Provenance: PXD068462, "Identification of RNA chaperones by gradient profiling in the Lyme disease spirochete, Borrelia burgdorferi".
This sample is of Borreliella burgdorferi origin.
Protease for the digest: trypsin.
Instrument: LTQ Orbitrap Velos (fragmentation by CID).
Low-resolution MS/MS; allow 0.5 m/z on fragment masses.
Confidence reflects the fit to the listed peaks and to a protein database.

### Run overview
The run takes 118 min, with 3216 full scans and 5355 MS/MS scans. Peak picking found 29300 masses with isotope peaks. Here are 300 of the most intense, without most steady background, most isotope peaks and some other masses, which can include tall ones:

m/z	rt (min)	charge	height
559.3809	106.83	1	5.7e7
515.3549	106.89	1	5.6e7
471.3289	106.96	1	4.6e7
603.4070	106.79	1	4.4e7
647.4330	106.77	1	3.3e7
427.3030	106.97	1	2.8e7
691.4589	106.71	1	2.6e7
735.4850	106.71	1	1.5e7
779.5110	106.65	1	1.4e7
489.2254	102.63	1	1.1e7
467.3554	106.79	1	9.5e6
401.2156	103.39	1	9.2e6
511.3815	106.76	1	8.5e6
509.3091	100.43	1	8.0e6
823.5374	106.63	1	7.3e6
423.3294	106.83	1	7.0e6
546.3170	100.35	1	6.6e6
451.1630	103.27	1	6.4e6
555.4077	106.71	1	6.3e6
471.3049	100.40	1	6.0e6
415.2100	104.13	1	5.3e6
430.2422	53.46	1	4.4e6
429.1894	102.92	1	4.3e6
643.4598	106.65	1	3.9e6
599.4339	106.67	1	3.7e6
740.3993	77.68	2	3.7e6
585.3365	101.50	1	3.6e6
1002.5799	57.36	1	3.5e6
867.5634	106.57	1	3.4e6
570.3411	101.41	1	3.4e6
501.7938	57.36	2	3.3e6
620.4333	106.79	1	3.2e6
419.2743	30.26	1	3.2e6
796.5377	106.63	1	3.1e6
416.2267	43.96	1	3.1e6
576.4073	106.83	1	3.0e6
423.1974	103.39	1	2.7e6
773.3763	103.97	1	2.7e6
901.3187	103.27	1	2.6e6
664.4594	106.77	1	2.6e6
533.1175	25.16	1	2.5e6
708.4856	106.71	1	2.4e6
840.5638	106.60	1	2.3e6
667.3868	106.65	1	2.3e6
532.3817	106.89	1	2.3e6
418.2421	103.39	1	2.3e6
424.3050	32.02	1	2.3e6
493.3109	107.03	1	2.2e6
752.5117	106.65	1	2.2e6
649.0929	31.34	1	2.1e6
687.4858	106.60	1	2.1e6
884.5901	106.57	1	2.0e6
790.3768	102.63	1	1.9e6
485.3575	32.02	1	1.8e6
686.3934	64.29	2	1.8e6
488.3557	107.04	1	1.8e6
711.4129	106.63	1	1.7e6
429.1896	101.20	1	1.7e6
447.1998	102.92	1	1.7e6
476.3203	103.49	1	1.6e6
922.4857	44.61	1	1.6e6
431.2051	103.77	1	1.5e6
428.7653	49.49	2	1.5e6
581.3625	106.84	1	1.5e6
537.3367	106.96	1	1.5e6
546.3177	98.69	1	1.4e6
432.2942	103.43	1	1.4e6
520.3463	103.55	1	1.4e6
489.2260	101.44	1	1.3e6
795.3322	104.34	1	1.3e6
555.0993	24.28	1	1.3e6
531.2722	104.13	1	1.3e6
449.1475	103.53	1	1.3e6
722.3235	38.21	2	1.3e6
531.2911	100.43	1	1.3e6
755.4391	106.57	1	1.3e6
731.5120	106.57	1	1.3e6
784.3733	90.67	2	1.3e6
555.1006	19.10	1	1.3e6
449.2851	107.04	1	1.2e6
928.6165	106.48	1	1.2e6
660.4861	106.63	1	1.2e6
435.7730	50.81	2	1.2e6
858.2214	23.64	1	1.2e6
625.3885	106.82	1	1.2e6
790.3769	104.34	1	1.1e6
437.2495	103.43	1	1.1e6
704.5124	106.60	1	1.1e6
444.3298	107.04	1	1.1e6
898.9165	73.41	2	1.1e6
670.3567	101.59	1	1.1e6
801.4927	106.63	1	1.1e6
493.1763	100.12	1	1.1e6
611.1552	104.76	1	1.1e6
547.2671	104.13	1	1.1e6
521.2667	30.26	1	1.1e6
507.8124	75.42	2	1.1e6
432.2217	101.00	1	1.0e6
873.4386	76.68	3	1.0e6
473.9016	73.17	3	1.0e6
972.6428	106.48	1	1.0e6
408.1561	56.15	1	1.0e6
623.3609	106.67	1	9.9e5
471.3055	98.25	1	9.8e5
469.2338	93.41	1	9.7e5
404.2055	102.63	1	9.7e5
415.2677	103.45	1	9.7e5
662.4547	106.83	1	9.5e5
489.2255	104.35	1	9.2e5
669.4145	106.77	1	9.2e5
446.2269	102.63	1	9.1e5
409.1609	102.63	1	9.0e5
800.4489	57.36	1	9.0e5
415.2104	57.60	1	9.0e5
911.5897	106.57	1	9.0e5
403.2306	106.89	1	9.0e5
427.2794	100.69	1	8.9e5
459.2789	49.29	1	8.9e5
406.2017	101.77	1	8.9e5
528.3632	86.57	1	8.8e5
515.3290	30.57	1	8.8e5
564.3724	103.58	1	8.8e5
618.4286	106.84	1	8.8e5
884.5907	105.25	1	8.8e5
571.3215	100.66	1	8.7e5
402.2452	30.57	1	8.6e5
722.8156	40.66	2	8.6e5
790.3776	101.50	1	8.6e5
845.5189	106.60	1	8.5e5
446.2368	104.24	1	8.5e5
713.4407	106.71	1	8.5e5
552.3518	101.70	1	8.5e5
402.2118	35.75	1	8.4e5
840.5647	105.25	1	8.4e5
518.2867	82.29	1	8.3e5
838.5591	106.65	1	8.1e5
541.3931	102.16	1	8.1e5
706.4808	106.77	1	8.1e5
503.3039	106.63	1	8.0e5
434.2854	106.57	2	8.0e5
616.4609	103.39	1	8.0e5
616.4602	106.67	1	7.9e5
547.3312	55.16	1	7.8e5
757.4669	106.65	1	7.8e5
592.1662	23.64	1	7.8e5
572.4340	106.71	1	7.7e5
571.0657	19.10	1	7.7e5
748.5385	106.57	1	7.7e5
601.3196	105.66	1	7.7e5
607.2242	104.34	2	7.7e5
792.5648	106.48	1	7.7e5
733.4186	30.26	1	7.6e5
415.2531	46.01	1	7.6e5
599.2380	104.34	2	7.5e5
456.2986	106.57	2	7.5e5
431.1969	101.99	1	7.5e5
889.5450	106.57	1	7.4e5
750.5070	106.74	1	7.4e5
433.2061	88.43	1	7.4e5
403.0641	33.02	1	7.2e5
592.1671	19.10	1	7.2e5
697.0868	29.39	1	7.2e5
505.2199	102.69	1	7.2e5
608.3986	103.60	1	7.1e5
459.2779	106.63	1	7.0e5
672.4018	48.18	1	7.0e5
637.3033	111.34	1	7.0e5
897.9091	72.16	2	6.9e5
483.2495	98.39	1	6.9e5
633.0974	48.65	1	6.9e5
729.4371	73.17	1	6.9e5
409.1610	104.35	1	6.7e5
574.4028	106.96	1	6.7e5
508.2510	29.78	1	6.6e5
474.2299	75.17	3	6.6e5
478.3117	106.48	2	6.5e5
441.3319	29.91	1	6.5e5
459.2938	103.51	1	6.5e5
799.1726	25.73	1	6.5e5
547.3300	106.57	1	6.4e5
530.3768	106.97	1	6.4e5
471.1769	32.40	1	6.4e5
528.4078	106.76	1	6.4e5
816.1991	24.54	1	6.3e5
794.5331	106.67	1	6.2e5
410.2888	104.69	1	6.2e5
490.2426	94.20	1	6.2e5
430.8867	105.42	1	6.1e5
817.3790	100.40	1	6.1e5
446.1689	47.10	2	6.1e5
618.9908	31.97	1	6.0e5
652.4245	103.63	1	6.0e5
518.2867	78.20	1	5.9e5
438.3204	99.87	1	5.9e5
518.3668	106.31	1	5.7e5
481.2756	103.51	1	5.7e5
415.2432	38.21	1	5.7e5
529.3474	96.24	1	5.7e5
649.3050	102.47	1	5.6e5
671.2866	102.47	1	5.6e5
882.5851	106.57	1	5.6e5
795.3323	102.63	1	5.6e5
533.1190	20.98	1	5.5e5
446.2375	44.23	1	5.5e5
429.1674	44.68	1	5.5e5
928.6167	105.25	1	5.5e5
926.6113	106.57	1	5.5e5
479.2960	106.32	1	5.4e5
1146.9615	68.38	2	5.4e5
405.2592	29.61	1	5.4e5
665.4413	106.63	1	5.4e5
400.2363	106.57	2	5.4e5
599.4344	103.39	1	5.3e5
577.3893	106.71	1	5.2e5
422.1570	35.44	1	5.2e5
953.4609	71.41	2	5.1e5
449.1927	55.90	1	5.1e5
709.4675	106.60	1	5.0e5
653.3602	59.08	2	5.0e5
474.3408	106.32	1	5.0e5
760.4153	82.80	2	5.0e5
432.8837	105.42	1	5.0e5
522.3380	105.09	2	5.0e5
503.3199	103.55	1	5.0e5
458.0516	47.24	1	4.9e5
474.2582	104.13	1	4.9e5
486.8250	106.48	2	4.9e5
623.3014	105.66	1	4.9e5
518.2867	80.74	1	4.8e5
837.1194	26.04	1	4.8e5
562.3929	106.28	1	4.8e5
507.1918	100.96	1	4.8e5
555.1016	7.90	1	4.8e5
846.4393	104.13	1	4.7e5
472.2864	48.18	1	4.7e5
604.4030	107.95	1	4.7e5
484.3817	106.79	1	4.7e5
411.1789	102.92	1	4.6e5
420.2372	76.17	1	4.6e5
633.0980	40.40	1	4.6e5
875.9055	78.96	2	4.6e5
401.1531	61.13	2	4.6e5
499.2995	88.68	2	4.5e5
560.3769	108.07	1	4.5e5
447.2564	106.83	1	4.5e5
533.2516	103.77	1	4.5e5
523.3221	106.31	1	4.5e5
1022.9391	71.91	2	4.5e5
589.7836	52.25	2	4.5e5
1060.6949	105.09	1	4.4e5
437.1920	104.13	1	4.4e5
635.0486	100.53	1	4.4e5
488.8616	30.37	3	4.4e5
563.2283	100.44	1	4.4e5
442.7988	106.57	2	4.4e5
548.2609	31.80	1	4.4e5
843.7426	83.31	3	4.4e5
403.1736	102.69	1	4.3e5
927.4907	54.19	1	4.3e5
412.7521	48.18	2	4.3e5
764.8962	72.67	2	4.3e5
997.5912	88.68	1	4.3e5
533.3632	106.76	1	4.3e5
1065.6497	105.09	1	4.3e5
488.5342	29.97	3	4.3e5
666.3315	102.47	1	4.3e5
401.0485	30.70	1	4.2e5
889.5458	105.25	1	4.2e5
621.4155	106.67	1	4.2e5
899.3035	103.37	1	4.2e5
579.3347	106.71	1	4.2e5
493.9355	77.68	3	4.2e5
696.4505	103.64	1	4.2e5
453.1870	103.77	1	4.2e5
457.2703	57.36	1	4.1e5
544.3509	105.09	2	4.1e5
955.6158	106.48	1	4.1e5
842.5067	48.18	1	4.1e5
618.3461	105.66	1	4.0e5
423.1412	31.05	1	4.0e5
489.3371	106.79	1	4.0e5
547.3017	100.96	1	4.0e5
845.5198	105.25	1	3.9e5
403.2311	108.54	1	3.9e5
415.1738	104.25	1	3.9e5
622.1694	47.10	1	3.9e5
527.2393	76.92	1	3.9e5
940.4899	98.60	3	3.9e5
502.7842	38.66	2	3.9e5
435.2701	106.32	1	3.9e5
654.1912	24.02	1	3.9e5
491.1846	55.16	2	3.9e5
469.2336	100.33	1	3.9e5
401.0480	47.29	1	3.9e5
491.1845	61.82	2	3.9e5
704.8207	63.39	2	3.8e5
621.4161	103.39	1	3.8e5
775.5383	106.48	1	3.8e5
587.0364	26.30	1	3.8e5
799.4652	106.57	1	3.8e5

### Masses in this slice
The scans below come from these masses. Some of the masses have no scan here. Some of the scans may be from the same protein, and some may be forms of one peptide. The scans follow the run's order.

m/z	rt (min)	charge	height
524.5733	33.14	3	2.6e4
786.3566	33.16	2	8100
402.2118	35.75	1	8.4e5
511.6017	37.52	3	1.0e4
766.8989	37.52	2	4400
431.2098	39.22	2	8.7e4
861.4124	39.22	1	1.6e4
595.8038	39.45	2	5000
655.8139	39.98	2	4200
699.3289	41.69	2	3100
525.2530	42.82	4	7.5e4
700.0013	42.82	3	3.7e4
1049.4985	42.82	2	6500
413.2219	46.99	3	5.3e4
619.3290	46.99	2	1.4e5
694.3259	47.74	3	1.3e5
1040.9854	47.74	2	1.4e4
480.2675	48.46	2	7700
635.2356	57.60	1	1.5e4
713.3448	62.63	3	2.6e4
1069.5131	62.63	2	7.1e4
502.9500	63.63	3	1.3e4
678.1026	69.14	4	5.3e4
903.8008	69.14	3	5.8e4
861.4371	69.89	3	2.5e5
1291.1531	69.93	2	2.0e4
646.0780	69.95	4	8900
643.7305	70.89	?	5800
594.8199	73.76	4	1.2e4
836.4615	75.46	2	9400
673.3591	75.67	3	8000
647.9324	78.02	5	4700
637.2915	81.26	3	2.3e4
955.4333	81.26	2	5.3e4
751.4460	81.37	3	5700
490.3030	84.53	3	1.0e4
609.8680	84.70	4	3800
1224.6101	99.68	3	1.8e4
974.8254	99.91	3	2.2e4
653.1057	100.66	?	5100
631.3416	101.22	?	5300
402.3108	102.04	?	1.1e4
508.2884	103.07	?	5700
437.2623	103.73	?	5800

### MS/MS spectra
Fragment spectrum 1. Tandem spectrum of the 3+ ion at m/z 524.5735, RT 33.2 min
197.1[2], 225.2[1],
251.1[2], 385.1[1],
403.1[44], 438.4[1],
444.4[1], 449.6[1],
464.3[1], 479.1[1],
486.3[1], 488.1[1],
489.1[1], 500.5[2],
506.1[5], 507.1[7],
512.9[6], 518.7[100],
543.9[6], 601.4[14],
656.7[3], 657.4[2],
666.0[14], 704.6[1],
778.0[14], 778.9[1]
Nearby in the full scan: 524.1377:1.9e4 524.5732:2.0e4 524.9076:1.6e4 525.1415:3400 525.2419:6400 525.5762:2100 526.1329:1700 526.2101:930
Top candidate: QIEDSTSEYDKEK (probable)
Peak assignments: parent-H2O 3+ = 518.7; y10 2+ = 601.4; y11 2+ = 666.0; y9 2+ = 543.9; y11-H2O 2+ = 656.7

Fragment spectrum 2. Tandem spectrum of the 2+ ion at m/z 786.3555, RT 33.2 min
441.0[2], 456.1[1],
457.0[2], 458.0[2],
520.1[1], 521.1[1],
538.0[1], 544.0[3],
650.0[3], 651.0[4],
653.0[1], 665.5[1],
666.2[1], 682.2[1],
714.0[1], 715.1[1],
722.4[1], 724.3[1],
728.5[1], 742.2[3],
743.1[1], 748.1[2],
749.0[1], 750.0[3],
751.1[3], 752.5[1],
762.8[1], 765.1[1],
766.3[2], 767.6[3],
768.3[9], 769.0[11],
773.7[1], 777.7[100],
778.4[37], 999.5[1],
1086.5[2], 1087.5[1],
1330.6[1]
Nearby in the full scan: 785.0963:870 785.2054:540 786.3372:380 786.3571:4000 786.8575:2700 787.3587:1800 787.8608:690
Top candidate: QIEDSTSEYDKEK (probable)
Peak assignments: parent-H2O 2+ = 777.7; y9 2+ = 544.0; a4 = 458.0

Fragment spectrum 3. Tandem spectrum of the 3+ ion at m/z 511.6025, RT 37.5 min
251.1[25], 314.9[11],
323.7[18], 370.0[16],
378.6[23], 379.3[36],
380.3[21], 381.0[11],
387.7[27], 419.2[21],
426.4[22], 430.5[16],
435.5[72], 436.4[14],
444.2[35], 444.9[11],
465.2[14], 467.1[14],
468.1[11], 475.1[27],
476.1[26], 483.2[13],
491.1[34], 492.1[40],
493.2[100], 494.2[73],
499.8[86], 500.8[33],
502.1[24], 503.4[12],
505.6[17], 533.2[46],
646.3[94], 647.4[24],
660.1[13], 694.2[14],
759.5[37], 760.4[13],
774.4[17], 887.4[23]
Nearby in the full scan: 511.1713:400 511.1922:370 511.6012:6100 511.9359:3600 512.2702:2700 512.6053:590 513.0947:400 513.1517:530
Top candidate: VDKDNTTIINTGNK (secure)
Peak assignments: y6 = 646.3; y5 = 533.2; y7 = 759.5; b8 2+ = 444.2; b7 2+ = 387.7; y6 13C = 647.4; b8 = 887.4; y4 = 419.2; y6 2+ = 323.7; parent-H2O 3+ = 505.6; b7 = 774.4; y7 13C = 760.4; y12 2+ = 660.1

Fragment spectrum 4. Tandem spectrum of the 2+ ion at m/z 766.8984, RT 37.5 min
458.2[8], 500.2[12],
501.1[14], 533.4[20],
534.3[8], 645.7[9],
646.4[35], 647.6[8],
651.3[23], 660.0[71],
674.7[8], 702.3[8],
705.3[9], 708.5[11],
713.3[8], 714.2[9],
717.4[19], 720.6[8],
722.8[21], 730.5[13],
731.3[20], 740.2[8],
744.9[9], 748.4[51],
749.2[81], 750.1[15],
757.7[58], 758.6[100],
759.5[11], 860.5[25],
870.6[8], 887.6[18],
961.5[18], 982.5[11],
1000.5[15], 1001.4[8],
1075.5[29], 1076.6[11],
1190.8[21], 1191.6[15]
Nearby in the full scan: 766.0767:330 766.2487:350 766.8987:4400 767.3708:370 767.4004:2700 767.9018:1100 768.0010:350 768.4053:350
Same neutral mass as scan 3, at another charge and at about the same time. Shared peaks include scan 3's b8, y5, y6 and y12 2+.
Top candidate: VDKDNTTIINTGNK (secure)
Peak assignments: y12 2+ = 660.0; parent-H2O 2+ = 757.7; y6 = 646.4; y10 = 1075.5; y8 = 860.5; y11 = 1190.8; y5 = 533.4; y13 2+ = 717.4; b8 = 887.6; y9 = 961.5; b9 = 1000.5; b9-H2O = 982.5; y10 13C = 1076.6; b4 = 458.2; y5 13C = 534.3; y6 13C = 647.6; b9 13C = 1001.4

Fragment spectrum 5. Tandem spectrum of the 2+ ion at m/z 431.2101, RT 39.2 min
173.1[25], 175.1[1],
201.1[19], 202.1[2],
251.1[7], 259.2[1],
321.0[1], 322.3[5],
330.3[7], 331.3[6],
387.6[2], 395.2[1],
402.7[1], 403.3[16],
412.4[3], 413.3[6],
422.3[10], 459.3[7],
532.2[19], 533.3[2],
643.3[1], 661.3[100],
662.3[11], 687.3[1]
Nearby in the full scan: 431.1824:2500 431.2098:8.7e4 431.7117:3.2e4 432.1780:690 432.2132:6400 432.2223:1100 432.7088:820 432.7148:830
Top candidate: SLEEPMR (secure)
Peak assignments: y5 = 661.3; a2 = 173.1; y4 = 532.2; b2 = 201.1; y3 = 403.3; y5 13C = 662.3; parent-H2O 2+ = 422.3; b4 = 459.3; b3 = 330.3; y5-H2O 2+ = 322.3; y6 2+ = 387.6; y4 13C = 533.3; y1 = 175.1; y5-H2O = 643.3; b6 = 687.3

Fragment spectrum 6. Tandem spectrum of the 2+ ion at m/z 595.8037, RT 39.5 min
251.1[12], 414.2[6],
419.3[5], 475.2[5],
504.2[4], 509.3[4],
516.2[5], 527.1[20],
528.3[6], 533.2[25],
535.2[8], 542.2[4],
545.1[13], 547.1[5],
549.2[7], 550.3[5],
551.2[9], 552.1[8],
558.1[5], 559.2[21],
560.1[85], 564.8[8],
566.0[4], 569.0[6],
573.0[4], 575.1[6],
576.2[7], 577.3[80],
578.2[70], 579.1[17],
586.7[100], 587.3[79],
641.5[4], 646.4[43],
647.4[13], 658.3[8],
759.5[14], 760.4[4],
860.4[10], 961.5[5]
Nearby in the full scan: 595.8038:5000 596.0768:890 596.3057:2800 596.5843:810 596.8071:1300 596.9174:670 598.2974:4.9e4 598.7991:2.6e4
Against scan 4, the neutral mass is about 342.19 Da lighter. Shared peaks include that scan's y5, y6, y8 and y9. Moved by the same mass: that scan's b8 to 545.1 (b5 here), b9 to 658.3 (b6 here).
Top candidate: DNTTIINTGNK (secure)
Peak assignments: parent-H2O 2+ = 586.7; y6 = 646.4; y5 = 533.2; b5-H2O = 527.1; y7 = 759.5; b5 = 545.1; y6 13C = 647.4; y8 = 860.4; b6 = 658.3; b4-H2O = 414.2; y5-NH3 = 516.2; y9 = 961.5; y4 = 419.3; y7 13C = 760.4

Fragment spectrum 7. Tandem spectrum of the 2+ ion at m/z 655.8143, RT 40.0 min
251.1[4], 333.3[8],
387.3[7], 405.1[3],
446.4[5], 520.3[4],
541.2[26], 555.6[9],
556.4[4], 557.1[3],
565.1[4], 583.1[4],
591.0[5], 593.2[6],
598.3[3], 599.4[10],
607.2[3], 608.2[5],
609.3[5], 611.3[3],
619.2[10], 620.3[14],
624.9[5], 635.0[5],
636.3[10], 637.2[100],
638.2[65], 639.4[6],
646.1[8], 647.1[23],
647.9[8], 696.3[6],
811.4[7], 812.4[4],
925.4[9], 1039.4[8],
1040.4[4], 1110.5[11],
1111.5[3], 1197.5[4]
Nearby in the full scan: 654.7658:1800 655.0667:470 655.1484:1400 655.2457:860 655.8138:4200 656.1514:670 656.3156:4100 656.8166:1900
Top candidate: ISANNDSYIGEK (secure)
Peak assignments: parent-H2O 2+ = 647.1; y10 = 1110.5; y11 2+ = 599.4; y8 = 925.4; y10 2+ = 555.6; y9 = 1039.4; y3 = 333.3; y7 = 811.4; y6 = 696.3; y5 = 609.3; y4 = 446.4; y9 2+ = 520.3; y7 13C = 812.4; y11 = 1197.5; y9 13C = 1040.4; y10 13C = 1111.5; b6-NH3 = 598.3

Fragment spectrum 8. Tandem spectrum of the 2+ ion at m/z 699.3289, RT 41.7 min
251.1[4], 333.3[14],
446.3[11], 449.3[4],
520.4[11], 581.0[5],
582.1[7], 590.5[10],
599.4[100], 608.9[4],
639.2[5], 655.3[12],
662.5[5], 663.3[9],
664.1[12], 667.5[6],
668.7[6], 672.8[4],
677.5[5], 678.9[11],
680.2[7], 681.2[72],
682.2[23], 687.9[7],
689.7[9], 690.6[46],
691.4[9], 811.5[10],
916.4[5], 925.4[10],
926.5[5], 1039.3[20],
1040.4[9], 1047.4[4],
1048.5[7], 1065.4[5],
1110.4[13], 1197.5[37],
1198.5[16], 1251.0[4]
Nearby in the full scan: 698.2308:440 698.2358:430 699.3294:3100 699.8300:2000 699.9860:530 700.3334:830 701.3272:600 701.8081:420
Against scan 7, this peptide measures about 87.03 Da heavier. Shared peaks include scan 7's y4, y7, y8, y9, y9 2+, y10, y11 and y11 2+.
Top candidate: SISANNDSYIGEK (secure)
Peak assignments: y11 2+ = 599.4; parent-H2O 2+ = 690.6; y11 = 1197.5; y9 = 1039.3; y11 13C = 1198.5; y3 = 333.3; y10 = 1110.4; y4 = 446.3; y9 2+ = 520.4; y7 = 811.5; y8 = 925.4; y11-H2O 2+ = 590.5; y9 13C = 1040.4; b10-NH3 = 1048.5; b10 = 1065.4; y8 13C = 926.5; b10-H2O = 1047.4

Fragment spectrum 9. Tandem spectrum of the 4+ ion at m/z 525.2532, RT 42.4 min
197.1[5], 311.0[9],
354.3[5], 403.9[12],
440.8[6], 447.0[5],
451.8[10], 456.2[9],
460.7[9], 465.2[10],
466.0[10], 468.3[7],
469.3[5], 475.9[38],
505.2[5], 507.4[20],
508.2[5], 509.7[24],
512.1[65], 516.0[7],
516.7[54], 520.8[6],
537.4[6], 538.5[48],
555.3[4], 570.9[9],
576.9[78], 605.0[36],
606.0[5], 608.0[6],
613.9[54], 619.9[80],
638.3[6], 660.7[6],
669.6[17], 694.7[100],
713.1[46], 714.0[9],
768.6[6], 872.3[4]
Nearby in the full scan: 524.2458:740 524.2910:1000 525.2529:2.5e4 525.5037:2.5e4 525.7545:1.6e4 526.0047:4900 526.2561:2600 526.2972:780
Top candidate: QIEDSTSEYDKEKLQER (secure)
Peak assignments: y15 3+ = 619.9; y14 3+ = 576.9; y13 3+ = 538.5; y11 2+ = 713.1; y11 3+ = 475.9; y9 2+ = 605.0; y12 3+ = 509.7; y10 2+ = 669.6; y9 3+ = 403.9; b4-H2O = 468.3; parent-H2O 4+ = 520.8; b8-H2O = 872.3; b5-H2O = 555.3

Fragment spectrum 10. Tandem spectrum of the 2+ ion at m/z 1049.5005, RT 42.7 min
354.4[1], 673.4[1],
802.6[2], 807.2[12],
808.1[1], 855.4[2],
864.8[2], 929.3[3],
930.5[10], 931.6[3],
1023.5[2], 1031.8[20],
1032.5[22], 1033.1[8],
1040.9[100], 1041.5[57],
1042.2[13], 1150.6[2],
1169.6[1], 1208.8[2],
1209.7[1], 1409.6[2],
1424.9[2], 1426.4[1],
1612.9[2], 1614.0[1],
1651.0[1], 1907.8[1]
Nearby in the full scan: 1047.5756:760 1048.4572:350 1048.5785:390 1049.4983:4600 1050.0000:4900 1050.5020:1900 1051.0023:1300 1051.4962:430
Top candidate: QIEDSTSEYDKEKLQER (secure)
Peak assignments: parent-H2O 2+ = 1040.9; y13 2+ = 807.2; y7 = 930.5; y7 13C = 931.6; y15 2+ = 929.3; y13 = 1612.9; y6 = 802.6; b10-H2O = 1150.6; y13 13C = 1614.0; y5 = 673.4

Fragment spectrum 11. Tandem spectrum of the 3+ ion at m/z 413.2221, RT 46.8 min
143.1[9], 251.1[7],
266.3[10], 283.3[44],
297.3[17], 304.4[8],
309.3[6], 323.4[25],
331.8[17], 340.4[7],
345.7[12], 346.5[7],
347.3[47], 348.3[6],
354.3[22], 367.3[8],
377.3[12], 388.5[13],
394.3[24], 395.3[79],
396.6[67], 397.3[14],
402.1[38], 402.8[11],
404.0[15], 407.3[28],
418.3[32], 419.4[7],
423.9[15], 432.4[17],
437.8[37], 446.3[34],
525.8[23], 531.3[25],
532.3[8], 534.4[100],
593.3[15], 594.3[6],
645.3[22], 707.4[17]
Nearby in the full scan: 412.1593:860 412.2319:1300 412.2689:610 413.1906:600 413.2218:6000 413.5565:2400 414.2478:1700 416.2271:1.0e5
Top candidate: GIDHAVNLAAEK (probable)
Peak assignments: y10 2+ = 534.4; y3 = 347.3; b9 2+ = 446.3; y4 = 418.3; parent-H2O 3+ = 407.3; y5 = 531.3; y6 2+ = 323.4; y11 3+ = 394.3; b7 2+ = 354.3; y6 = 645.3; b6 2+ = 297.3; b7 = 707.4; b6 = 593.3; y5 2+ = 266.3; a2 = 143.1; y5 13C = 532.3; y4 13C = 419.4; b6 13C = 594.3

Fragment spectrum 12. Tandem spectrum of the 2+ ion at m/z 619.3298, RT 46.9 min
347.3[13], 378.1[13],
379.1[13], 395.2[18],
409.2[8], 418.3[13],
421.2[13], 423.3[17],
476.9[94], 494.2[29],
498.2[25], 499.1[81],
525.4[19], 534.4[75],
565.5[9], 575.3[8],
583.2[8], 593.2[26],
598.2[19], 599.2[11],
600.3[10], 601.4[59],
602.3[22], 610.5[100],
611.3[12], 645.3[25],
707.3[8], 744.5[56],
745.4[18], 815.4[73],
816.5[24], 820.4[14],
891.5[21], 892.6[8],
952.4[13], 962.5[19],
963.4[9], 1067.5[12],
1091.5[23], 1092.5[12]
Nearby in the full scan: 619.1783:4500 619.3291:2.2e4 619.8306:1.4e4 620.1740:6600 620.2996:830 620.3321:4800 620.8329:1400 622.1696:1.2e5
Same neutral mass as scan 11, at another charge and at about the same time. The peaks in common include that scan's b6, b7, y3, y4, y6 and y10 2+.
Top candidate: GIDHAVNLAAEK (secure)
Peak assignments: parent-H2O 2+ = 610.5; y9 2+ = 476.9; y10 2+ = 534.4; y8 = 815.4; y7 = 744.5; b5 = 494.2; b6 = 593.2; y6 = 645.3; y8 13C = 816.5; b11 = 1091.5; b9 = 891.5; b10 = 962.5; a4 = 395.2; y7 13C = 745.4; b4 = 423.3; b8 = 820.4; y3 = 347.3; y9 = 952.4; y4 = 418.3; b11 13C = 1092.5; y10 = 1067.5; b10 13C = 963.4; b7 = 707.3; b9 13C = 892.6; b6-H2O = 575.3

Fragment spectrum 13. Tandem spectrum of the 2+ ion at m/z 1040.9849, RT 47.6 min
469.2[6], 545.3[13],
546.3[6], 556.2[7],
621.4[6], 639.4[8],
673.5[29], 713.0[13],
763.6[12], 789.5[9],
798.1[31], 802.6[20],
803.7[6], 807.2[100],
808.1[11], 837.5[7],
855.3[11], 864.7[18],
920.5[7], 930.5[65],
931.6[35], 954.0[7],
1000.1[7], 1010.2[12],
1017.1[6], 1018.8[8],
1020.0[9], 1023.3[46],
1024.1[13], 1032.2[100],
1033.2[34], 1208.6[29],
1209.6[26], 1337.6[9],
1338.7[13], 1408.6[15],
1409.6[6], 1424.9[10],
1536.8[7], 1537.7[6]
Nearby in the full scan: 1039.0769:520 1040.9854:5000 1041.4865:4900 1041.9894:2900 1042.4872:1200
Against scan 10, the neutral mass is about 17.03 Da lighter. The peaks in common include that scan's y5, y6, y7 and y13 2+.
Top candidate: (-17.03)-QIEDSTSEYDKEKLQER (secure)
Peak assignments: parent-H2O 2+ = 1032.2; y13 2+ = 807.2; y7 = 930.5; y7 13C = 931.6; y13-H2O 2+ = 798.1; y5 = 673.5; y9 = 1208.6; y9 13C = 1209.6; y6 = 802.6; y14 2+ = 864.7; b12 = 1408.6; y11 2+ = 713.0; y4 = 545.3; y12 2+ = 763.6; b8-H2O = 855.3; y11 = 1424.9; y10 = 1337.6; b6-H2O = 639.4; b5 = 556.2; b13 = 1536.8; b16 2+ = 954.0; b12 13C = 1409.6; b13 13C = 1537.7; b4 = 469.2; y6 13C = 803.7; y4 13C = 546.3

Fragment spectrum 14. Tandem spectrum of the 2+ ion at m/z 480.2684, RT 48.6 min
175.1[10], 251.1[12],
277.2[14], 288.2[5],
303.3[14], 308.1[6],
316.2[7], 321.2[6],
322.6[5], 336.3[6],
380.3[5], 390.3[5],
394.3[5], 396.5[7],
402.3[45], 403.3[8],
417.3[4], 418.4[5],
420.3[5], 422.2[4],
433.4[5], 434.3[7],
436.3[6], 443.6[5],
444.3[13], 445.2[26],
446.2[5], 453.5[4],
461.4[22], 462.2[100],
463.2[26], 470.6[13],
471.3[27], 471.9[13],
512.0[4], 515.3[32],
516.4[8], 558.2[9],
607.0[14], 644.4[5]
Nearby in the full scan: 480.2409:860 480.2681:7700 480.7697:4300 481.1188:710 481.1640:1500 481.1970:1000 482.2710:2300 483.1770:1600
Top candidate: (-17.03)-QGFEIVKR (secure)
Peak assignments: y3 = 402.3; y4 = 515.3; parent-H2O 2+ = 471.3; b4 = 445.2; y2 = 303.3; y1 = 175.1; b5 = 558.2; y3 13C = 403.3; y4 13C = 516.4; b3 = 316.2; a3 = 288.2; b4 13C = 446.2; y5 = 644.4; a4 = 417.3

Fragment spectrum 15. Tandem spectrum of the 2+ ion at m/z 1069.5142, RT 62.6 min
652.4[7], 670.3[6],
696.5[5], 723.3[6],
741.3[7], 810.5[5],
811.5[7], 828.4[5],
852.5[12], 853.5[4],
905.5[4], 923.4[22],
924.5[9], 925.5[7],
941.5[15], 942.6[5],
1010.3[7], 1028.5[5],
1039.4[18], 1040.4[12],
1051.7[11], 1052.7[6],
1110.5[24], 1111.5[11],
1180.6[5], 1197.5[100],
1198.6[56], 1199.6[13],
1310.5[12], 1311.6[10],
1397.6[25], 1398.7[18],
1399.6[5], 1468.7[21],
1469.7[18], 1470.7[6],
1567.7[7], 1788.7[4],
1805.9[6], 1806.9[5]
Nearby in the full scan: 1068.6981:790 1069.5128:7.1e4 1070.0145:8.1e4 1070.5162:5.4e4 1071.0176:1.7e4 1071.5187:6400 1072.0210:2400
Against scan 8, this peptide measures about 740.37 Da heavier. Recurring here: that scan's y9, y10 and y11. Shifted by that mass: that scan's b10 to 1805.9 (b17 here).
Top candidate: EEIAQVASISANNDSYIGEK (secure)
Peak assignments: y11 = 1197.5; y11 13C = 1198.6; y13 = 1397.6; y10 = 1110.5; b9-H2O = 923.4; y14 = 1468.7; y9 = 1039.4; y13 13C = 1398.7; y14 13C = 1469.7; b9 = 941.5; y9 13C = 1040.4; y12 = 1310.5; y10 13C = 1111.5; y12 13C = 1311.6; b6-H2O = 652.4; b7 = 741.3; b10-H2O = 1010.3; y15 = 1567.7; b6 = 670.3; b17 = 1805.9; b7-H2O = 723.3; b8-H2O = 810.5; b8 = 828.4; b17 13C = 1806.9; b9 13C = 942.6; b10 = 1028.5; y6 = 696.5; b17-NH3 = 1788.7

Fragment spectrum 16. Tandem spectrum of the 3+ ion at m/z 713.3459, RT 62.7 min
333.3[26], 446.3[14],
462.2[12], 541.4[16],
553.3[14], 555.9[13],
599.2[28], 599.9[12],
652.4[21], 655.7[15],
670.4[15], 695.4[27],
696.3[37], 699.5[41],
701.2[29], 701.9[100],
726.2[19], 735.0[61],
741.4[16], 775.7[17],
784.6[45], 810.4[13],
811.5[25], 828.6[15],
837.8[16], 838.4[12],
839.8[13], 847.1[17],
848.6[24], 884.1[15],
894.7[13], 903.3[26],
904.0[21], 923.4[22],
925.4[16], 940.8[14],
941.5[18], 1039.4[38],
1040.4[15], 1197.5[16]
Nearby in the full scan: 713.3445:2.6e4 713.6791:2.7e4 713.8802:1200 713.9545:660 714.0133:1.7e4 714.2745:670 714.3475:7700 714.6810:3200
Same neutral mass as scan 15, in a different charge state and at about the same time. Recurring here: scan 15's b6, b7, b8, b9, y6, y9 and y11.
Top candidate: EEIAQVASISANNDSYIGEK (secure)
Peak assignments: y14 2+ = 735.0; y15 2+ = 784.6; y13 2+ = 699.5; y9 = 1039.4; y6 = 696.3; y11 2+ = 599.2; y3 = 333.3; y7 = 811.5; y16 2+ = 848.6; b6-H2O = 652.4; b9 = 941.5; b16 2+ = 847.1; b11-H2O 2+ = 541.4; y8 = 925.4; y11 = 1197.5; b7 = 741.4; b8 = 828.6; y17 2+ = 884.1; y12 2+ or b13-H2O 2+ = 655.7; b6 = 670.4; y9 13C = 1040.4; y18 2+ = 940.8; b5-H2O = 553.3; y4 = 446.3; b17-H2O 2+ = 894.7; b8-H2O = 810.4; y10 2+ = 555.9

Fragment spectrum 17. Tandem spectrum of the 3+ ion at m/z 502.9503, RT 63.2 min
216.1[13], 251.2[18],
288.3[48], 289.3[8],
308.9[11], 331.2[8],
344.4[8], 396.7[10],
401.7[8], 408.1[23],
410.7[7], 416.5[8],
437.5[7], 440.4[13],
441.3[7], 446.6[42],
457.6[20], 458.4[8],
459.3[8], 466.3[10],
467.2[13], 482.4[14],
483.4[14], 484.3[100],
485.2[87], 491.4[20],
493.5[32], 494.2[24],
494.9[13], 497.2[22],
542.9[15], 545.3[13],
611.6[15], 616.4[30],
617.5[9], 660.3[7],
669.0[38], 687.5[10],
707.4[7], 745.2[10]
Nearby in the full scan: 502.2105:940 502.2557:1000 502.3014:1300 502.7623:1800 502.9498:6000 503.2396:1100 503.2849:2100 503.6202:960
Against scan 12, the neutral mass is about 269.18 Da heavier. Recurring here: scan 12's b5 and b7. Moved by the same mass, divided by the ion's charge: scan 12's y3 to 616.4 (y5 here), y4 to 687.5 (y6 here), y9 2+ to 611.6 (y11 2+ here), y10 2+ to 669.0 (y12 2+ here).
Top candidate: GIDHAVNLAAEKIR (secure)
Peak assignments: y13 3+ = 484.3; y2 = 288.3; b9 2+ or y12 3+ = 446.6; y12 2+ = 669.0; y5 = 616.4; b5 = 494.2; y11 3+ = 408.1; parent-H2O 3+ = 497.2; y11 2+ = 611.6; y10 2+ = 542.9; y4 = 545.3; y5 2+ = 308.9; y6 = 687.5; a5 = 466.3; y5 13C = 617.5; y6 2+ = 344.4; y3 = 416.5; b7 = 707.4; b8 2+ = 410.7

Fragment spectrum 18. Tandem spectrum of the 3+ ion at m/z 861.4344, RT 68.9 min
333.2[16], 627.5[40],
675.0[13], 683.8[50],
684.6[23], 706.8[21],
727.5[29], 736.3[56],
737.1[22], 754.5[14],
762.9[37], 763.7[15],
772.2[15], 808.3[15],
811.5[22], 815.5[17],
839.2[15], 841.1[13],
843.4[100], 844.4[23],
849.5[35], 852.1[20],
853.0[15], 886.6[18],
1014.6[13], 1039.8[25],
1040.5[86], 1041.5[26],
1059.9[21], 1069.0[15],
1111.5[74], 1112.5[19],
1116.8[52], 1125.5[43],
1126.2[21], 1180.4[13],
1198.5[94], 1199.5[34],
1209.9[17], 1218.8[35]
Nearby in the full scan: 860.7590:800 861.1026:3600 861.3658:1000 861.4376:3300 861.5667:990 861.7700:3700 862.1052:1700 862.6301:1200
Relative to scan 16, the neutral mass is about 444.27 Da heavier. Recurring here: scan 16's y3 and y7. Moved by the same mass, divided by the ion's charge: that scan's b16 2+ to 1069.0 (b20 2+ here).
Top candidate: ITTKEEIAQVASISANN(+0.98)DSYIGEK (uncertain); or ITTKEEIAQVASISAN(+0.98)NDSYIGEK (outside chance)
Too few site-determining ions to place the modification firmly.
Peak assignments (best match): y11 = 1198.5; y9 = 1040.5; y10 = 1111.5; b14 2+ = 736.3; b21-H2O 2+ = 1116.8; b21 2+ = 1125.5; b12-H2O 2+ = 627.5; b23 2+ = 1218.8; y11 13C = 1199.5; b14-H2O 2+ = 727.5; y9 13C = 1041.5; y7 = 811.5; y10 13C = 1112.5; b8 or b17 2+ = 886.6; b7 = 815.5; b23-H2O 2+ = 1209.9; y3 = 333.2; b20 2+ = 1069.0; b15 2+ = 772.2; b9 = 1014.6

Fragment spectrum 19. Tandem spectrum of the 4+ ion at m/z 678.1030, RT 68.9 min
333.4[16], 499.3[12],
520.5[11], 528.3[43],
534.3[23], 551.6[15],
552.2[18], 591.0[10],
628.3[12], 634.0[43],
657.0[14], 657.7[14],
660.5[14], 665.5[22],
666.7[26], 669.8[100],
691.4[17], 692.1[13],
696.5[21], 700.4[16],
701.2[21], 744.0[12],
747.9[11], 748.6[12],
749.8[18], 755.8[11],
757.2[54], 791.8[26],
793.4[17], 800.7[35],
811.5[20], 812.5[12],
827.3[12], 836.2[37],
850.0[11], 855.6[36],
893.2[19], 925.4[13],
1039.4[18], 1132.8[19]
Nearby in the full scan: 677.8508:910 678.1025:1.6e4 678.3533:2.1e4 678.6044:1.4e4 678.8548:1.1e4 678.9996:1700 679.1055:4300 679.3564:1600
Compared with scan 16, the neutral mass is about 571.37 Da heavier. Shared peaks include that scan's y3, y6, y7, y8 and y9. Moved by the same mass, divided by the ion's charge: scan 16's b16 2+ to 1132.8 (b21 2+ here).
Top candidate: KITTKEEIAQVASISANNDSYIGEK (secure)
Peak assignments: b14 2+ = 757.2; b18 3+ = 634.0; b16 2+ = 836.2; b15 2+ = 800.7; b15-H2O 2+ = 791.8; b15 3+ = 534.3; y6 = 696.5; y7 = 811.5; b17 2+ = 893.2; b21 2+ = 1132.8; y9 = 1039.4; b22 3+ or y7-H2O = 793.4; b13 2+ = 700.4; y3 = 333.4; b12 2+ = 657.0; y8 = 925.4; b16-H2O 2+ = 827.3; y7 13C = 812.5; b21 3+ = 755.8; y9 2+ = 520.5

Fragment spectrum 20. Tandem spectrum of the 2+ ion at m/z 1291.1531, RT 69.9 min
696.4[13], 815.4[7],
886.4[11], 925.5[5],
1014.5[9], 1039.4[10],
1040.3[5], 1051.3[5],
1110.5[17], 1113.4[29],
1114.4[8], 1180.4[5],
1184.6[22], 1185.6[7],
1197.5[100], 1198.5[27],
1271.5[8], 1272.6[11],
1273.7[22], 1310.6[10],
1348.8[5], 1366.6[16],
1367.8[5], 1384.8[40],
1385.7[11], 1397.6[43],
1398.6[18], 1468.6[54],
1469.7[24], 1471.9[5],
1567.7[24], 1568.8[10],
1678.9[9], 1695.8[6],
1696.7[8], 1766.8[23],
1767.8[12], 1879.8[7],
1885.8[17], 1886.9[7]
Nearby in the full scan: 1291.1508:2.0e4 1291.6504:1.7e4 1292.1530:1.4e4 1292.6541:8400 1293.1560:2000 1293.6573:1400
Compared with scan 19, this peptide measures about 128.09 Da lighter. The peaks in common include that scan's y6, y8 and y9.
Top candidate: ITTKEEIAQVASISANNDSYIGEK (secure)
Peak assignments: y11 = 1197.5; y14 = 1468.6; y13 = 1397.6; b13 = 1384.8; b10 = 1113.4; y11 13C = 1198.5; y14 13C = 1469.7; y15 = 1567.7; y17 = 1766.8; b11 = 1184.6; y13 13C = 1398.6; b18 = 1885.8; y10 = 1110.5; b13-H2O = 1366.6; y6 = 696.4; y17 13C = 1767.8; b13 13C = 1385.7; b8 = 886.4; y15 13C = 1568.8; y9 = 1039.4; y12 = 1310.6; b9 = 1014.5; b10 13C = 1114.4; y16 13C = 1696.7; b12 = 1271.5; y18 = 1879.8; b18 13C = 1886.9; b11 13C = 1185.6; b7 = 815.4; y16 = 1695.8; b14 = 1471.9; y9 13C = 1040.3; y11-NH3 = 1180.4; y8 = 925.5

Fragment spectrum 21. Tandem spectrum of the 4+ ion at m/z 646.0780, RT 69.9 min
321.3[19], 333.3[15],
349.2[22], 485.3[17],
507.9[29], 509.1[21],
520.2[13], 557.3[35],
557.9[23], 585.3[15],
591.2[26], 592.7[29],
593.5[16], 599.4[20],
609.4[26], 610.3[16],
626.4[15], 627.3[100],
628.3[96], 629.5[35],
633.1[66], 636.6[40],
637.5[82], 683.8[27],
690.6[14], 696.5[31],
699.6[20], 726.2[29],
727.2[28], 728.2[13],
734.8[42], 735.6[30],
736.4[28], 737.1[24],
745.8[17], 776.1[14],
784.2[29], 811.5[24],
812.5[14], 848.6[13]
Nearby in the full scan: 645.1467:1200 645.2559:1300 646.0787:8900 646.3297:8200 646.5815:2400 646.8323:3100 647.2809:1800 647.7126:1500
Compared with scan 19, this peptide measures about 128.10 Da lighter. Recurring here: scan 19's y3, y6 and y7. Moved by the same mass, divided by the ion's charge: scan 19's b13 2+ to 636.6 (b12 2+ here).
Top candidate: ITTKEEIAQVASISANNDSYIGEK (secure)
Peak assignments: y14 2+ = 734.8; b12 2+ = 636.6; b10 2+ = 557.3; y6 = 696.5; b9 2+ = 507.9; y5 = 609.4; y7 = 811.5; y11 2+ = 599.4; y13 2+ = 699.6; y3 = 333.3; y7 13C = 812.5; y16 2+ = 848.6

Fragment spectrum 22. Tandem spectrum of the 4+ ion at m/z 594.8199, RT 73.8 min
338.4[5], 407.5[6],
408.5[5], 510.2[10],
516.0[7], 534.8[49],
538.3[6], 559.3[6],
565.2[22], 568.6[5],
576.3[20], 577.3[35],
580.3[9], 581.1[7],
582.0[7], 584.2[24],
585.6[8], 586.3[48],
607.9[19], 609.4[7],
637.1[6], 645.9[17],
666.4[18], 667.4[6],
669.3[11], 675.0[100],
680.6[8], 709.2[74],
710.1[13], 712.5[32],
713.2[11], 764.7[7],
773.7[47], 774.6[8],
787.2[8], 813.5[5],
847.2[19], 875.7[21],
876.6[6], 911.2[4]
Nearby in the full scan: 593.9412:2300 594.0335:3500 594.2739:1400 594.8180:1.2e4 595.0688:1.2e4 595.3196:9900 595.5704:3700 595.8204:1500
Top candidate: QIISNAGFEGSIYIHQIKTEK (secure)
Peak assignments: y18 3+ = 675.0; y12 2+ = 709.2; y13 2+ = 773.7; y19 3+ = 712.5; y15 3+ = 584.2; y14 3+ = 565.2; y15 2+ = 875.7; y16 3+ = 607.9; y14 2+ = 847.2; b7-H2O = 666.4; y17 3+ = 645.9; y9 2+ = 580.3; y11 2+ = 680.6; b5-H2O = 538.3; y10 2+ = 637.1; b8-H2O = 813.5; y16 2+ = 911.2

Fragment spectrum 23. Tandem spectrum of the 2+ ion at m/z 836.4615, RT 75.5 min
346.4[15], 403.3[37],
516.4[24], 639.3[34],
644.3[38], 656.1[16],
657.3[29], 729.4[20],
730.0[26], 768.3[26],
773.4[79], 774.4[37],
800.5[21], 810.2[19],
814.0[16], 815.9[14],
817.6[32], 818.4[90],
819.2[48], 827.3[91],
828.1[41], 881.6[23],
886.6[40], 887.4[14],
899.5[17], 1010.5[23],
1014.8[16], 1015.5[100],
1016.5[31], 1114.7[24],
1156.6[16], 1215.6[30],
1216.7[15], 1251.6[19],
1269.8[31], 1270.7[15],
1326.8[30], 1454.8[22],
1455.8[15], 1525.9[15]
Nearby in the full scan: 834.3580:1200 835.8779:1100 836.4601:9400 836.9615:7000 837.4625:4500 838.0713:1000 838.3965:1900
Top candidate: LTLETVEIEQLGQAK (secure)
Peak assignments: y9 = 1015.5; parent-H2O 2+ = 827.3; y7 = 773.4; y8 = 886.6; y6 = 644.3; y4 = 403.3; y7 13C = 774.4; b6-H2O = 639.3; b11 = 1269.8; y9 13C = 1016.5; b12 = 1326.8; y11 = 1215.6; b6 = 657.3; b7-H2O = 768.3; y5 = 516.4; y10 = 1114.7; b9-H2O = 1010.5; b8-H2O = 881.6; b13 = 1454.8; y13 2+ = 729.4; b11-H2O = 1251.6; b8 = 899.5; b10 = 1156.6; y11 13C = 1216.7; b11 13C = 1270.7; b13 13C = 1455.8; b14 = 1525.9; y3 = 346.4; y8 13C = 887.4

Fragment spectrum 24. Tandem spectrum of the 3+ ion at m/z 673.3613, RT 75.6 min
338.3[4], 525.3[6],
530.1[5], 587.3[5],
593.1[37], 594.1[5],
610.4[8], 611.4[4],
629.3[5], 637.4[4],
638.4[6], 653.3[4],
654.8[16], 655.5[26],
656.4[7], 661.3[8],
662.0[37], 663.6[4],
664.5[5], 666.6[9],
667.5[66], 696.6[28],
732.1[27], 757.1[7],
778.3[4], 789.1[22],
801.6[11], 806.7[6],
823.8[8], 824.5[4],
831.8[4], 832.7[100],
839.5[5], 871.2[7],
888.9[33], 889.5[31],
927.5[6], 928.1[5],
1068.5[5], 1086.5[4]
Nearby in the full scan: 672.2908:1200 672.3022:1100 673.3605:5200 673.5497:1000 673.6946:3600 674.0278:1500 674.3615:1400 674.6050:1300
Relative to scan 22, the neutral mass is about 358.19 Da lighter. Shifted by that mass, divided by the ion's charge: scan 22's y12 2+ to 530.1 (y9 2+ here), y15 2+ to 696.6 (y12 2+ here), y16 2+ to 732.1 (y13 2+ here), y19 3+ to 593.1 (y16 3+ here).
Top candidate: QIISNAGFEGSIYIHQIK (secure)
Peak assignments: y15 2+ = 832.7; y16 3+ = 593.1; y16 2+ = 888.9; y12 2+ = 696.6; y13 2+ = 732.1; y14 2+ = 789.1; y6 = 801.6; b7-H2O = 666.6; y15-H2O 2+ or y15-NH3 2+ = 823.8; b6-NH3 = 610.4; y4 = 525.3; y5 = 638.4; y9 2+ = 530.1; b11-H2O = 1086.5; b3-NH3 = 338.3; b6-NH3 13C = 611.4

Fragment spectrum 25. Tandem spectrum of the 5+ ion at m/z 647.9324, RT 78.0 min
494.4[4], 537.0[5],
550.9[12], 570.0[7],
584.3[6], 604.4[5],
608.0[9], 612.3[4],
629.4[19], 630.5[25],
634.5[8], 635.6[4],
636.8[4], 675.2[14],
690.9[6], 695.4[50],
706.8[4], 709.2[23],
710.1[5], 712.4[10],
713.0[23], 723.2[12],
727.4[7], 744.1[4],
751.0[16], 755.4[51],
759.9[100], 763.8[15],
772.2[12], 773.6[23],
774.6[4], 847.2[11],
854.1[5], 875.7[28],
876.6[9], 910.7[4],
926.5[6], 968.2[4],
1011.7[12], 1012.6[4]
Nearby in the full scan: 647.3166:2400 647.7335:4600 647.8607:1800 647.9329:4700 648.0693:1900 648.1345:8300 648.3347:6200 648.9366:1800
Top candidate: SLEEPM(+15.99)RQIISNAGFEGSIYIHQIKTEK via the M+1 peak (outside chance); or SLEEPM(+15.99)RQ(+0.98)IISNAGFEGSIYIHQIKTEK (outside chance); or SLEEPM(+15.99)RQIISN(+0.98)AGFEGSIYIHQIKTEK (outside chance); or SLEEPM(+15.99)RQIISNAGFEGSIYIHQ(+0.98)IKTEK (outside chance)
Peak assignments (best match): y15 2+ = 875.7; y12 2+ = 709.2; y13 2+ = 773.6; y18 2+ = 1011.7; b14 2+ = 772.2; b9 2+ = 550.9; y14 2+ = 847.2; y17 2+ = 968.2; b8 2+ = 494.4

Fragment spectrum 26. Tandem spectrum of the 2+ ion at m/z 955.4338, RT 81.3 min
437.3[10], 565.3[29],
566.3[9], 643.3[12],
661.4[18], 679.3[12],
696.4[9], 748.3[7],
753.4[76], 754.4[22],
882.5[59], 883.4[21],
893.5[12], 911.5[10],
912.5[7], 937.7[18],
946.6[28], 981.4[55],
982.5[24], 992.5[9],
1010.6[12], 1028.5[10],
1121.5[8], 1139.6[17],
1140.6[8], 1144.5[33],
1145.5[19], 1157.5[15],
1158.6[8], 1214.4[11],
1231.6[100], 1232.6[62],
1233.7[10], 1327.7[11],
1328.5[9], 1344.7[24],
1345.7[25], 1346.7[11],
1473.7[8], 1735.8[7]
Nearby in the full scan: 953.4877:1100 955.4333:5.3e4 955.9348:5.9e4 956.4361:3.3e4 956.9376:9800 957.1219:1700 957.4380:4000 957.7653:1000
Top candidate: TFDTTISYVEGMQFDR (secure)
Peak assignments: y10 = 1231.6; y6 = 753.4; y10 13C = 1232.6; y7 = 882.5; y8 = 981.4; y9 = 1144.5; y4 = 565.3; parent-H2O 2+ = 946.6; b12 = 1345.7; y8 13C = 982.5; y11 = 1344.7; y6 13C = 754.4; y7 13C = 883.4; y9 13C = 1145.5; b6-H2O = 661.4; b10-H2O = 1139.6; b10 = 1157.5; b6 = 679.3; b9-H2O = 1010.6; y11-NH3 or b12-H2O = 1327.7; b12 13C = 1346.7; b11 or y10-NH3 = 1214.4; b9 = 1028.5; b8-H2O = 911.5; y3 = 437.3; y5 = 696.4; b5 = 566.3; b10-H2O 13C = 1140.6; b10 13C = 1158.6; b13 = 1473.7; b7-H2O = 748.3; b8-H2O 13C = 912.5; b15 = 1735.8

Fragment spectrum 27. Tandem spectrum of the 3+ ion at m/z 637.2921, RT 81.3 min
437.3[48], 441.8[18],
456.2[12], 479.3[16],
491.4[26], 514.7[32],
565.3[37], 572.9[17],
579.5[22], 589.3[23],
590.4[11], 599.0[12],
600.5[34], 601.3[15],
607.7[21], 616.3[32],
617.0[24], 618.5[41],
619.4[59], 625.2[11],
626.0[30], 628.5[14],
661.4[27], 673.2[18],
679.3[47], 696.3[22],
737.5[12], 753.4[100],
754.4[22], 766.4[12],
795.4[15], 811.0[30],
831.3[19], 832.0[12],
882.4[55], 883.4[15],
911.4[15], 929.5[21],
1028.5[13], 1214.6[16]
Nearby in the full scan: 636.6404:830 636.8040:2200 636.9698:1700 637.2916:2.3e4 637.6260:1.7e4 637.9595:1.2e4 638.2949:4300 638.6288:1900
Same neutral mass as scan 26, at another charge and at about the same time. The peaks in common include scan 26's b6, b9, y3, y4, y5, y6 and y7.
Top candidate: TFDTTISYVEGMQFDR (secure)
Peak assignments: y6 = 753.4; y7 = 882.4; y3 = 437.3; b6 = 679.3; y4 = 565.3; b9 2+ = 514.7; y10 2+ = 616.3; b14 2+ = 811.0; b6-H2O = 661.4; y8 2+ = 491.4; y5 = 696.3; y6 13C = 754.4; b10 2+ = 579.5; b8 = 929.5; y7 2+ = 441.8; y11 2+ or b12 2+ = 673.2; y9 2+ = 572.9; b11 = 1214.6; y7 13C = 883.4; b8-H2O = 911.4; b9 = 1028.5; b7 = 766.4; b13 2+ = 737.5; b11-H2O 2+ = 599.0

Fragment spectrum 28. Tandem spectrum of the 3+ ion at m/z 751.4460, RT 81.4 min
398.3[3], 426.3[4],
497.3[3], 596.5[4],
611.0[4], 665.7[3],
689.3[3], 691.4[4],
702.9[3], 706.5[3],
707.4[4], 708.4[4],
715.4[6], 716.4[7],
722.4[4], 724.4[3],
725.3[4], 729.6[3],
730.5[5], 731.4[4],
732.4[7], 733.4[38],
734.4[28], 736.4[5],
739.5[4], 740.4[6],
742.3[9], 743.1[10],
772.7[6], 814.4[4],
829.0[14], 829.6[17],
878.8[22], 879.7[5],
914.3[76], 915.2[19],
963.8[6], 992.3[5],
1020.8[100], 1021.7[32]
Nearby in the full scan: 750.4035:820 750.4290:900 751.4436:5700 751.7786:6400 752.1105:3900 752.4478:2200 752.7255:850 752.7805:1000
Top candidate: LVGGVAVINVGAVTEVELKEKK (probable)
Peak assignments: y20 2+ = 1020.8; y17 2+ = 914.3; y16 2+ = 878.8; y15 2+ = 829.0; y14 2+ = 772.7; y18 2+ = 963.8; y13 2+ = 715.4; y19 2+ = 992.3; b7 = 596.5; b5 = 426.3; b8-H2O = 691.4; b6 = 497.3

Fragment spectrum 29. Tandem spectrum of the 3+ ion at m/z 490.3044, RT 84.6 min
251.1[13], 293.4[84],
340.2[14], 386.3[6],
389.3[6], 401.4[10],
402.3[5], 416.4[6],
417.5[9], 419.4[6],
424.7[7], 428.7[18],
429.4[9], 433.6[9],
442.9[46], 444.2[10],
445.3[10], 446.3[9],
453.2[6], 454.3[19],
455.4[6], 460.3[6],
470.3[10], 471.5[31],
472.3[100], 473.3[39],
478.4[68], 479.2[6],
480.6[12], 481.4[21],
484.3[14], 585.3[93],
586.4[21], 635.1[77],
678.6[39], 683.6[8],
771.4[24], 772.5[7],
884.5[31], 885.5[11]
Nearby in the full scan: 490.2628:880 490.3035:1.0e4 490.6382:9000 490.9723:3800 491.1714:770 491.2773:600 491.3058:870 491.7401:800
Top candidate: ISSIKELLPVLEK (secure)
Peak assignments: y5 = 585.3; y5 2+ = 293.4; y11 2+ = 635.1; b8 2+ = 442.9; y12 2+ = 678.6; b8 = 884.5; b7 = 771.4; y5 13C = 586.4; parent-H2O 3+ = 484.3; b8 13C = 885.5; y4-H2O = 470.3; b4 = 401.4; b7 13C = 772.5; b7 2+ = 386.3; y3 = 389.3

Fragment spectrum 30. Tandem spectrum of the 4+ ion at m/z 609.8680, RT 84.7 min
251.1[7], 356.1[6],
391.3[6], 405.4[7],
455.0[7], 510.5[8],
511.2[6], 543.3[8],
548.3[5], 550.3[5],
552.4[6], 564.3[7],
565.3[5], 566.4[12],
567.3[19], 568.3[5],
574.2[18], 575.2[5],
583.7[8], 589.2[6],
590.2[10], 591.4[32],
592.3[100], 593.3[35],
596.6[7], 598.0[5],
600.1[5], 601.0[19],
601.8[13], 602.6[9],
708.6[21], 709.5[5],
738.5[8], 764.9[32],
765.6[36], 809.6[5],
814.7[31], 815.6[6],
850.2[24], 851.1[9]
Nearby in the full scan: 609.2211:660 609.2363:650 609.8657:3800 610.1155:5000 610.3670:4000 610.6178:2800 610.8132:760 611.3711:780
Top candidate: LAKLVGGVAVINVGAVTEVELKEK (probable)
Peak assignments: y14 2+ = 764.9; y15 2+ = 814.7; y16 2+ = 850.2; y13 2+ = 708.6; y16 3+ = 567.3; b8 = 738.5; y15 3+ = 543.3; b9 2+ = 405.4; b10 2+ = 455.0; b9 = 809.6

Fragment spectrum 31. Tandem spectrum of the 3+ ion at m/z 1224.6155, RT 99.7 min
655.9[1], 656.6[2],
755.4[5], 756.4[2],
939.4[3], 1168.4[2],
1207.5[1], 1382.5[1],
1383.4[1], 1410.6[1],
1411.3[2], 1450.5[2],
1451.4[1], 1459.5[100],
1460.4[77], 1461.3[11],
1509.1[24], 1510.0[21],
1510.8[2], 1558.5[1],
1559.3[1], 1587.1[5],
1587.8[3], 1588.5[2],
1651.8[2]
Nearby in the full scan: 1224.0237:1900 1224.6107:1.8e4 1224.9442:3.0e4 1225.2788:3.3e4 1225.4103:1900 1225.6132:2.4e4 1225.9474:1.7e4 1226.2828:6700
Top candidate: AAVEEGVVPGGGSTLIEVAMYLDTIDTSKLSYEEK (uncertain)
Peak assignments: y27 2+ = 1459.5; y28 2+ or b30 2+ = 1509.1; y30 2+ = 1587.1; b8 = 755.4; b8 13C = 756.4

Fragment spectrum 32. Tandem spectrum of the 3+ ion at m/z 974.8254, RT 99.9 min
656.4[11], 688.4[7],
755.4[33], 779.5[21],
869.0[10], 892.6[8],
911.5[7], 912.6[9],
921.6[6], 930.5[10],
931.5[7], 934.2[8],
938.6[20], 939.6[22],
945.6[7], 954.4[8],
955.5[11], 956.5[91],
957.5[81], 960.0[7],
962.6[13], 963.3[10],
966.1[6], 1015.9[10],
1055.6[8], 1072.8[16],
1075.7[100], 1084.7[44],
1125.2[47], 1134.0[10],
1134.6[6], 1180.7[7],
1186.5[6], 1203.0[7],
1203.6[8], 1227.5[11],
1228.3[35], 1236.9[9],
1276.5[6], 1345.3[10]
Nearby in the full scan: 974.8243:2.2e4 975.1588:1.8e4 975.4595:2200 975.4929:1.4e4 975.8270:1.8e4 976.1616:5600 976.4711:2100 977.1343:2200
Top candidate: AAVEEGVVPGGGSTLIEVAMYLDTIDTSK (probable)
Peak assignments: y21-H2O 2+ = 1075.7; y22-H2O 2+ = 1125.2; y21 2+ = 1084.7; b25-H2O 2+ = 1228.3; b8 = 755.4; y7 = 779.5; a11 = 938.6; b22 2+ = 1072.8; b7 = 656.4; b21 2+ = 1015.9; y22 2+ = 1134.0; b19 2+ = 869.0; b27 2+ = 1345.3; y9 = 1055.6; y8 = 892.6; b24 2+ = 1180.7; y10 = 1186.5

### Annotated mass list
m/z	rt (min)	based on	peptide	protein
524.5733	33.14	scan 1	QIEDSTSEYDKEK	groEL
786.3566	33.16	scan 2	QIEDSTSEYDKEK	groEL
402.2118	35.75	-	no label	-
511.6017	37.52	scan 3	VDKDNTTIINTGNK	groEL
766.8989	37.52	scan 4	VDKDNTTIINTGNK	groEL
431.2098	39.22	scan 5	SLEEPMR	groEL
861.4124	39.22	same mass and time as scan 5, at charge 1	SLEEPMR	groEL
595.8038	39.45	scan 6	DNTTIINTGNK	groEL
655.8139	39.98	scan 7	ISANNDSYIGEK	groEL
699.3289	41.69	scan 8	SISANNDSYIGEK	groEL
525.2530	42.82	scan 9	QIEDSTSEYDKEKLQER	groEL
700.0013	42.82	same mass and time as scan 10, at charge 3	QIEDSTSEYDKEKLQER	groEL
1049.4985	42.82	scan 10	QIEDSTSEYDKEKLQER	groEL
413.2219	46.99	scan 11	GIDHAVNLAAEK	groEL
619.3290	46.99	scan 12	GIDHAVNLAAEK	groEL
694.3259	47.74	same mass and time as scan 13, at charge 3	(-17.03)-QIEDSTSEYDKEKLQER	groEL
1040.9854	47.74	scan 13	(-17.03)-QIEDSTSEYDKEKLQER	groEL
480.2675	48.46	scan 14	(-17.03)-QGFEIVKR	groEL
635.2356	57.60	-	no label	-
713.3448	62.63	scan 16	EEIAQVASISANNDSYIGEK	groEL
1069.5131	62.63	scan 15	EEIAQVASISANNDSYIGEK	groEL
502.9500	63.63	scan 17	GIDHAVNLAAEKIR	groEL
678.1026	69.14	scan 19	KITTKEEIAQVASISANNDSYIGEK	groEL
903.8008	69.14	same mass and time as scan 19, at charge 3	KITTKEEIAQVASISANNDSYIGEK	groEL
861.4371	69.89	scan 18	ITTKEEIAQVASISANN(+0.98)DSYIGEK (site uncertain)	groEL
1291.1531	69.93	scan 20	ITTKEEIAQVASISANNDSYIGEK	groEL
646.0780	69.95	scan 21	ITTKEEIAQVASISANNDSYIGEK	groEL
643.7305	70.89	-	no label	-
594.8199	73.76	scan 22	QIISNAGFEGSIYIHQIKTEK	groEL
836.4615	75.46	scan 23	LTLETVEIEQLGQAK	groEL
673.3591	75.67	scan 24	QIISNAGFEGSIYIHQIK	groEL
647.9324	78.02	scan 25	SLEEPM(+15.99)RQIISNAGFEGSIYIHQIKTEK via the M+1 peak (only a guess)	groEL, if the peptide is right
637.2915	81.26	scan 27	TFDTTISYVEGMQFDR	groEL
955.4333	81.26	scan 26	TFDTTISYVEGMQFDR	groEL
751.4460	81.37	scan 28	LVGGVAVINVGAVTEVELKEKK	groEL
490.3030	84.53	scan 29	ISSIKELLPVLEK	groEL
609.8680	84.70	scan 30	LAKLVGGVAVINVGAVTEVELKEK	groEL
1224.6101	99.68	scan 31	AAVEEGVVPGGGSTLIEVAMYLDTIDTSKLSYEEK (uncertain)	groEL, if the peptide is right
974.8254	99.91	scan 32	AAVEEGVVPGGGSTLIEVAMYLDTIDTSK	groEL
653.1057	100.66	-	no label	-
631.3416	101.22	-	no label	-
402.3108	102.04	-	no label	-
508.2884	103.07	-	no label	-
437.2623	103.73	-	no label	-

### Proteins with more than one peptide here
- Scans 1, 2, 3, 4, 5, 6, 7, 8, 9, 10, 11, 12, 13, 14, 15, 16, 17, 18, 19, 20, 21, 22, 23, 24, 26, 27, 28, 29, 30 and 32: 21 peptides of Chaperonin GroEL (groEL, P0C923). These scans cover residues 118-131, 136-160, 181-196, 226-238, 306-320, 324-337, 350-391, 403-431 and 438-473 of its 545 residues. Scans 25 and 31 may belong here too.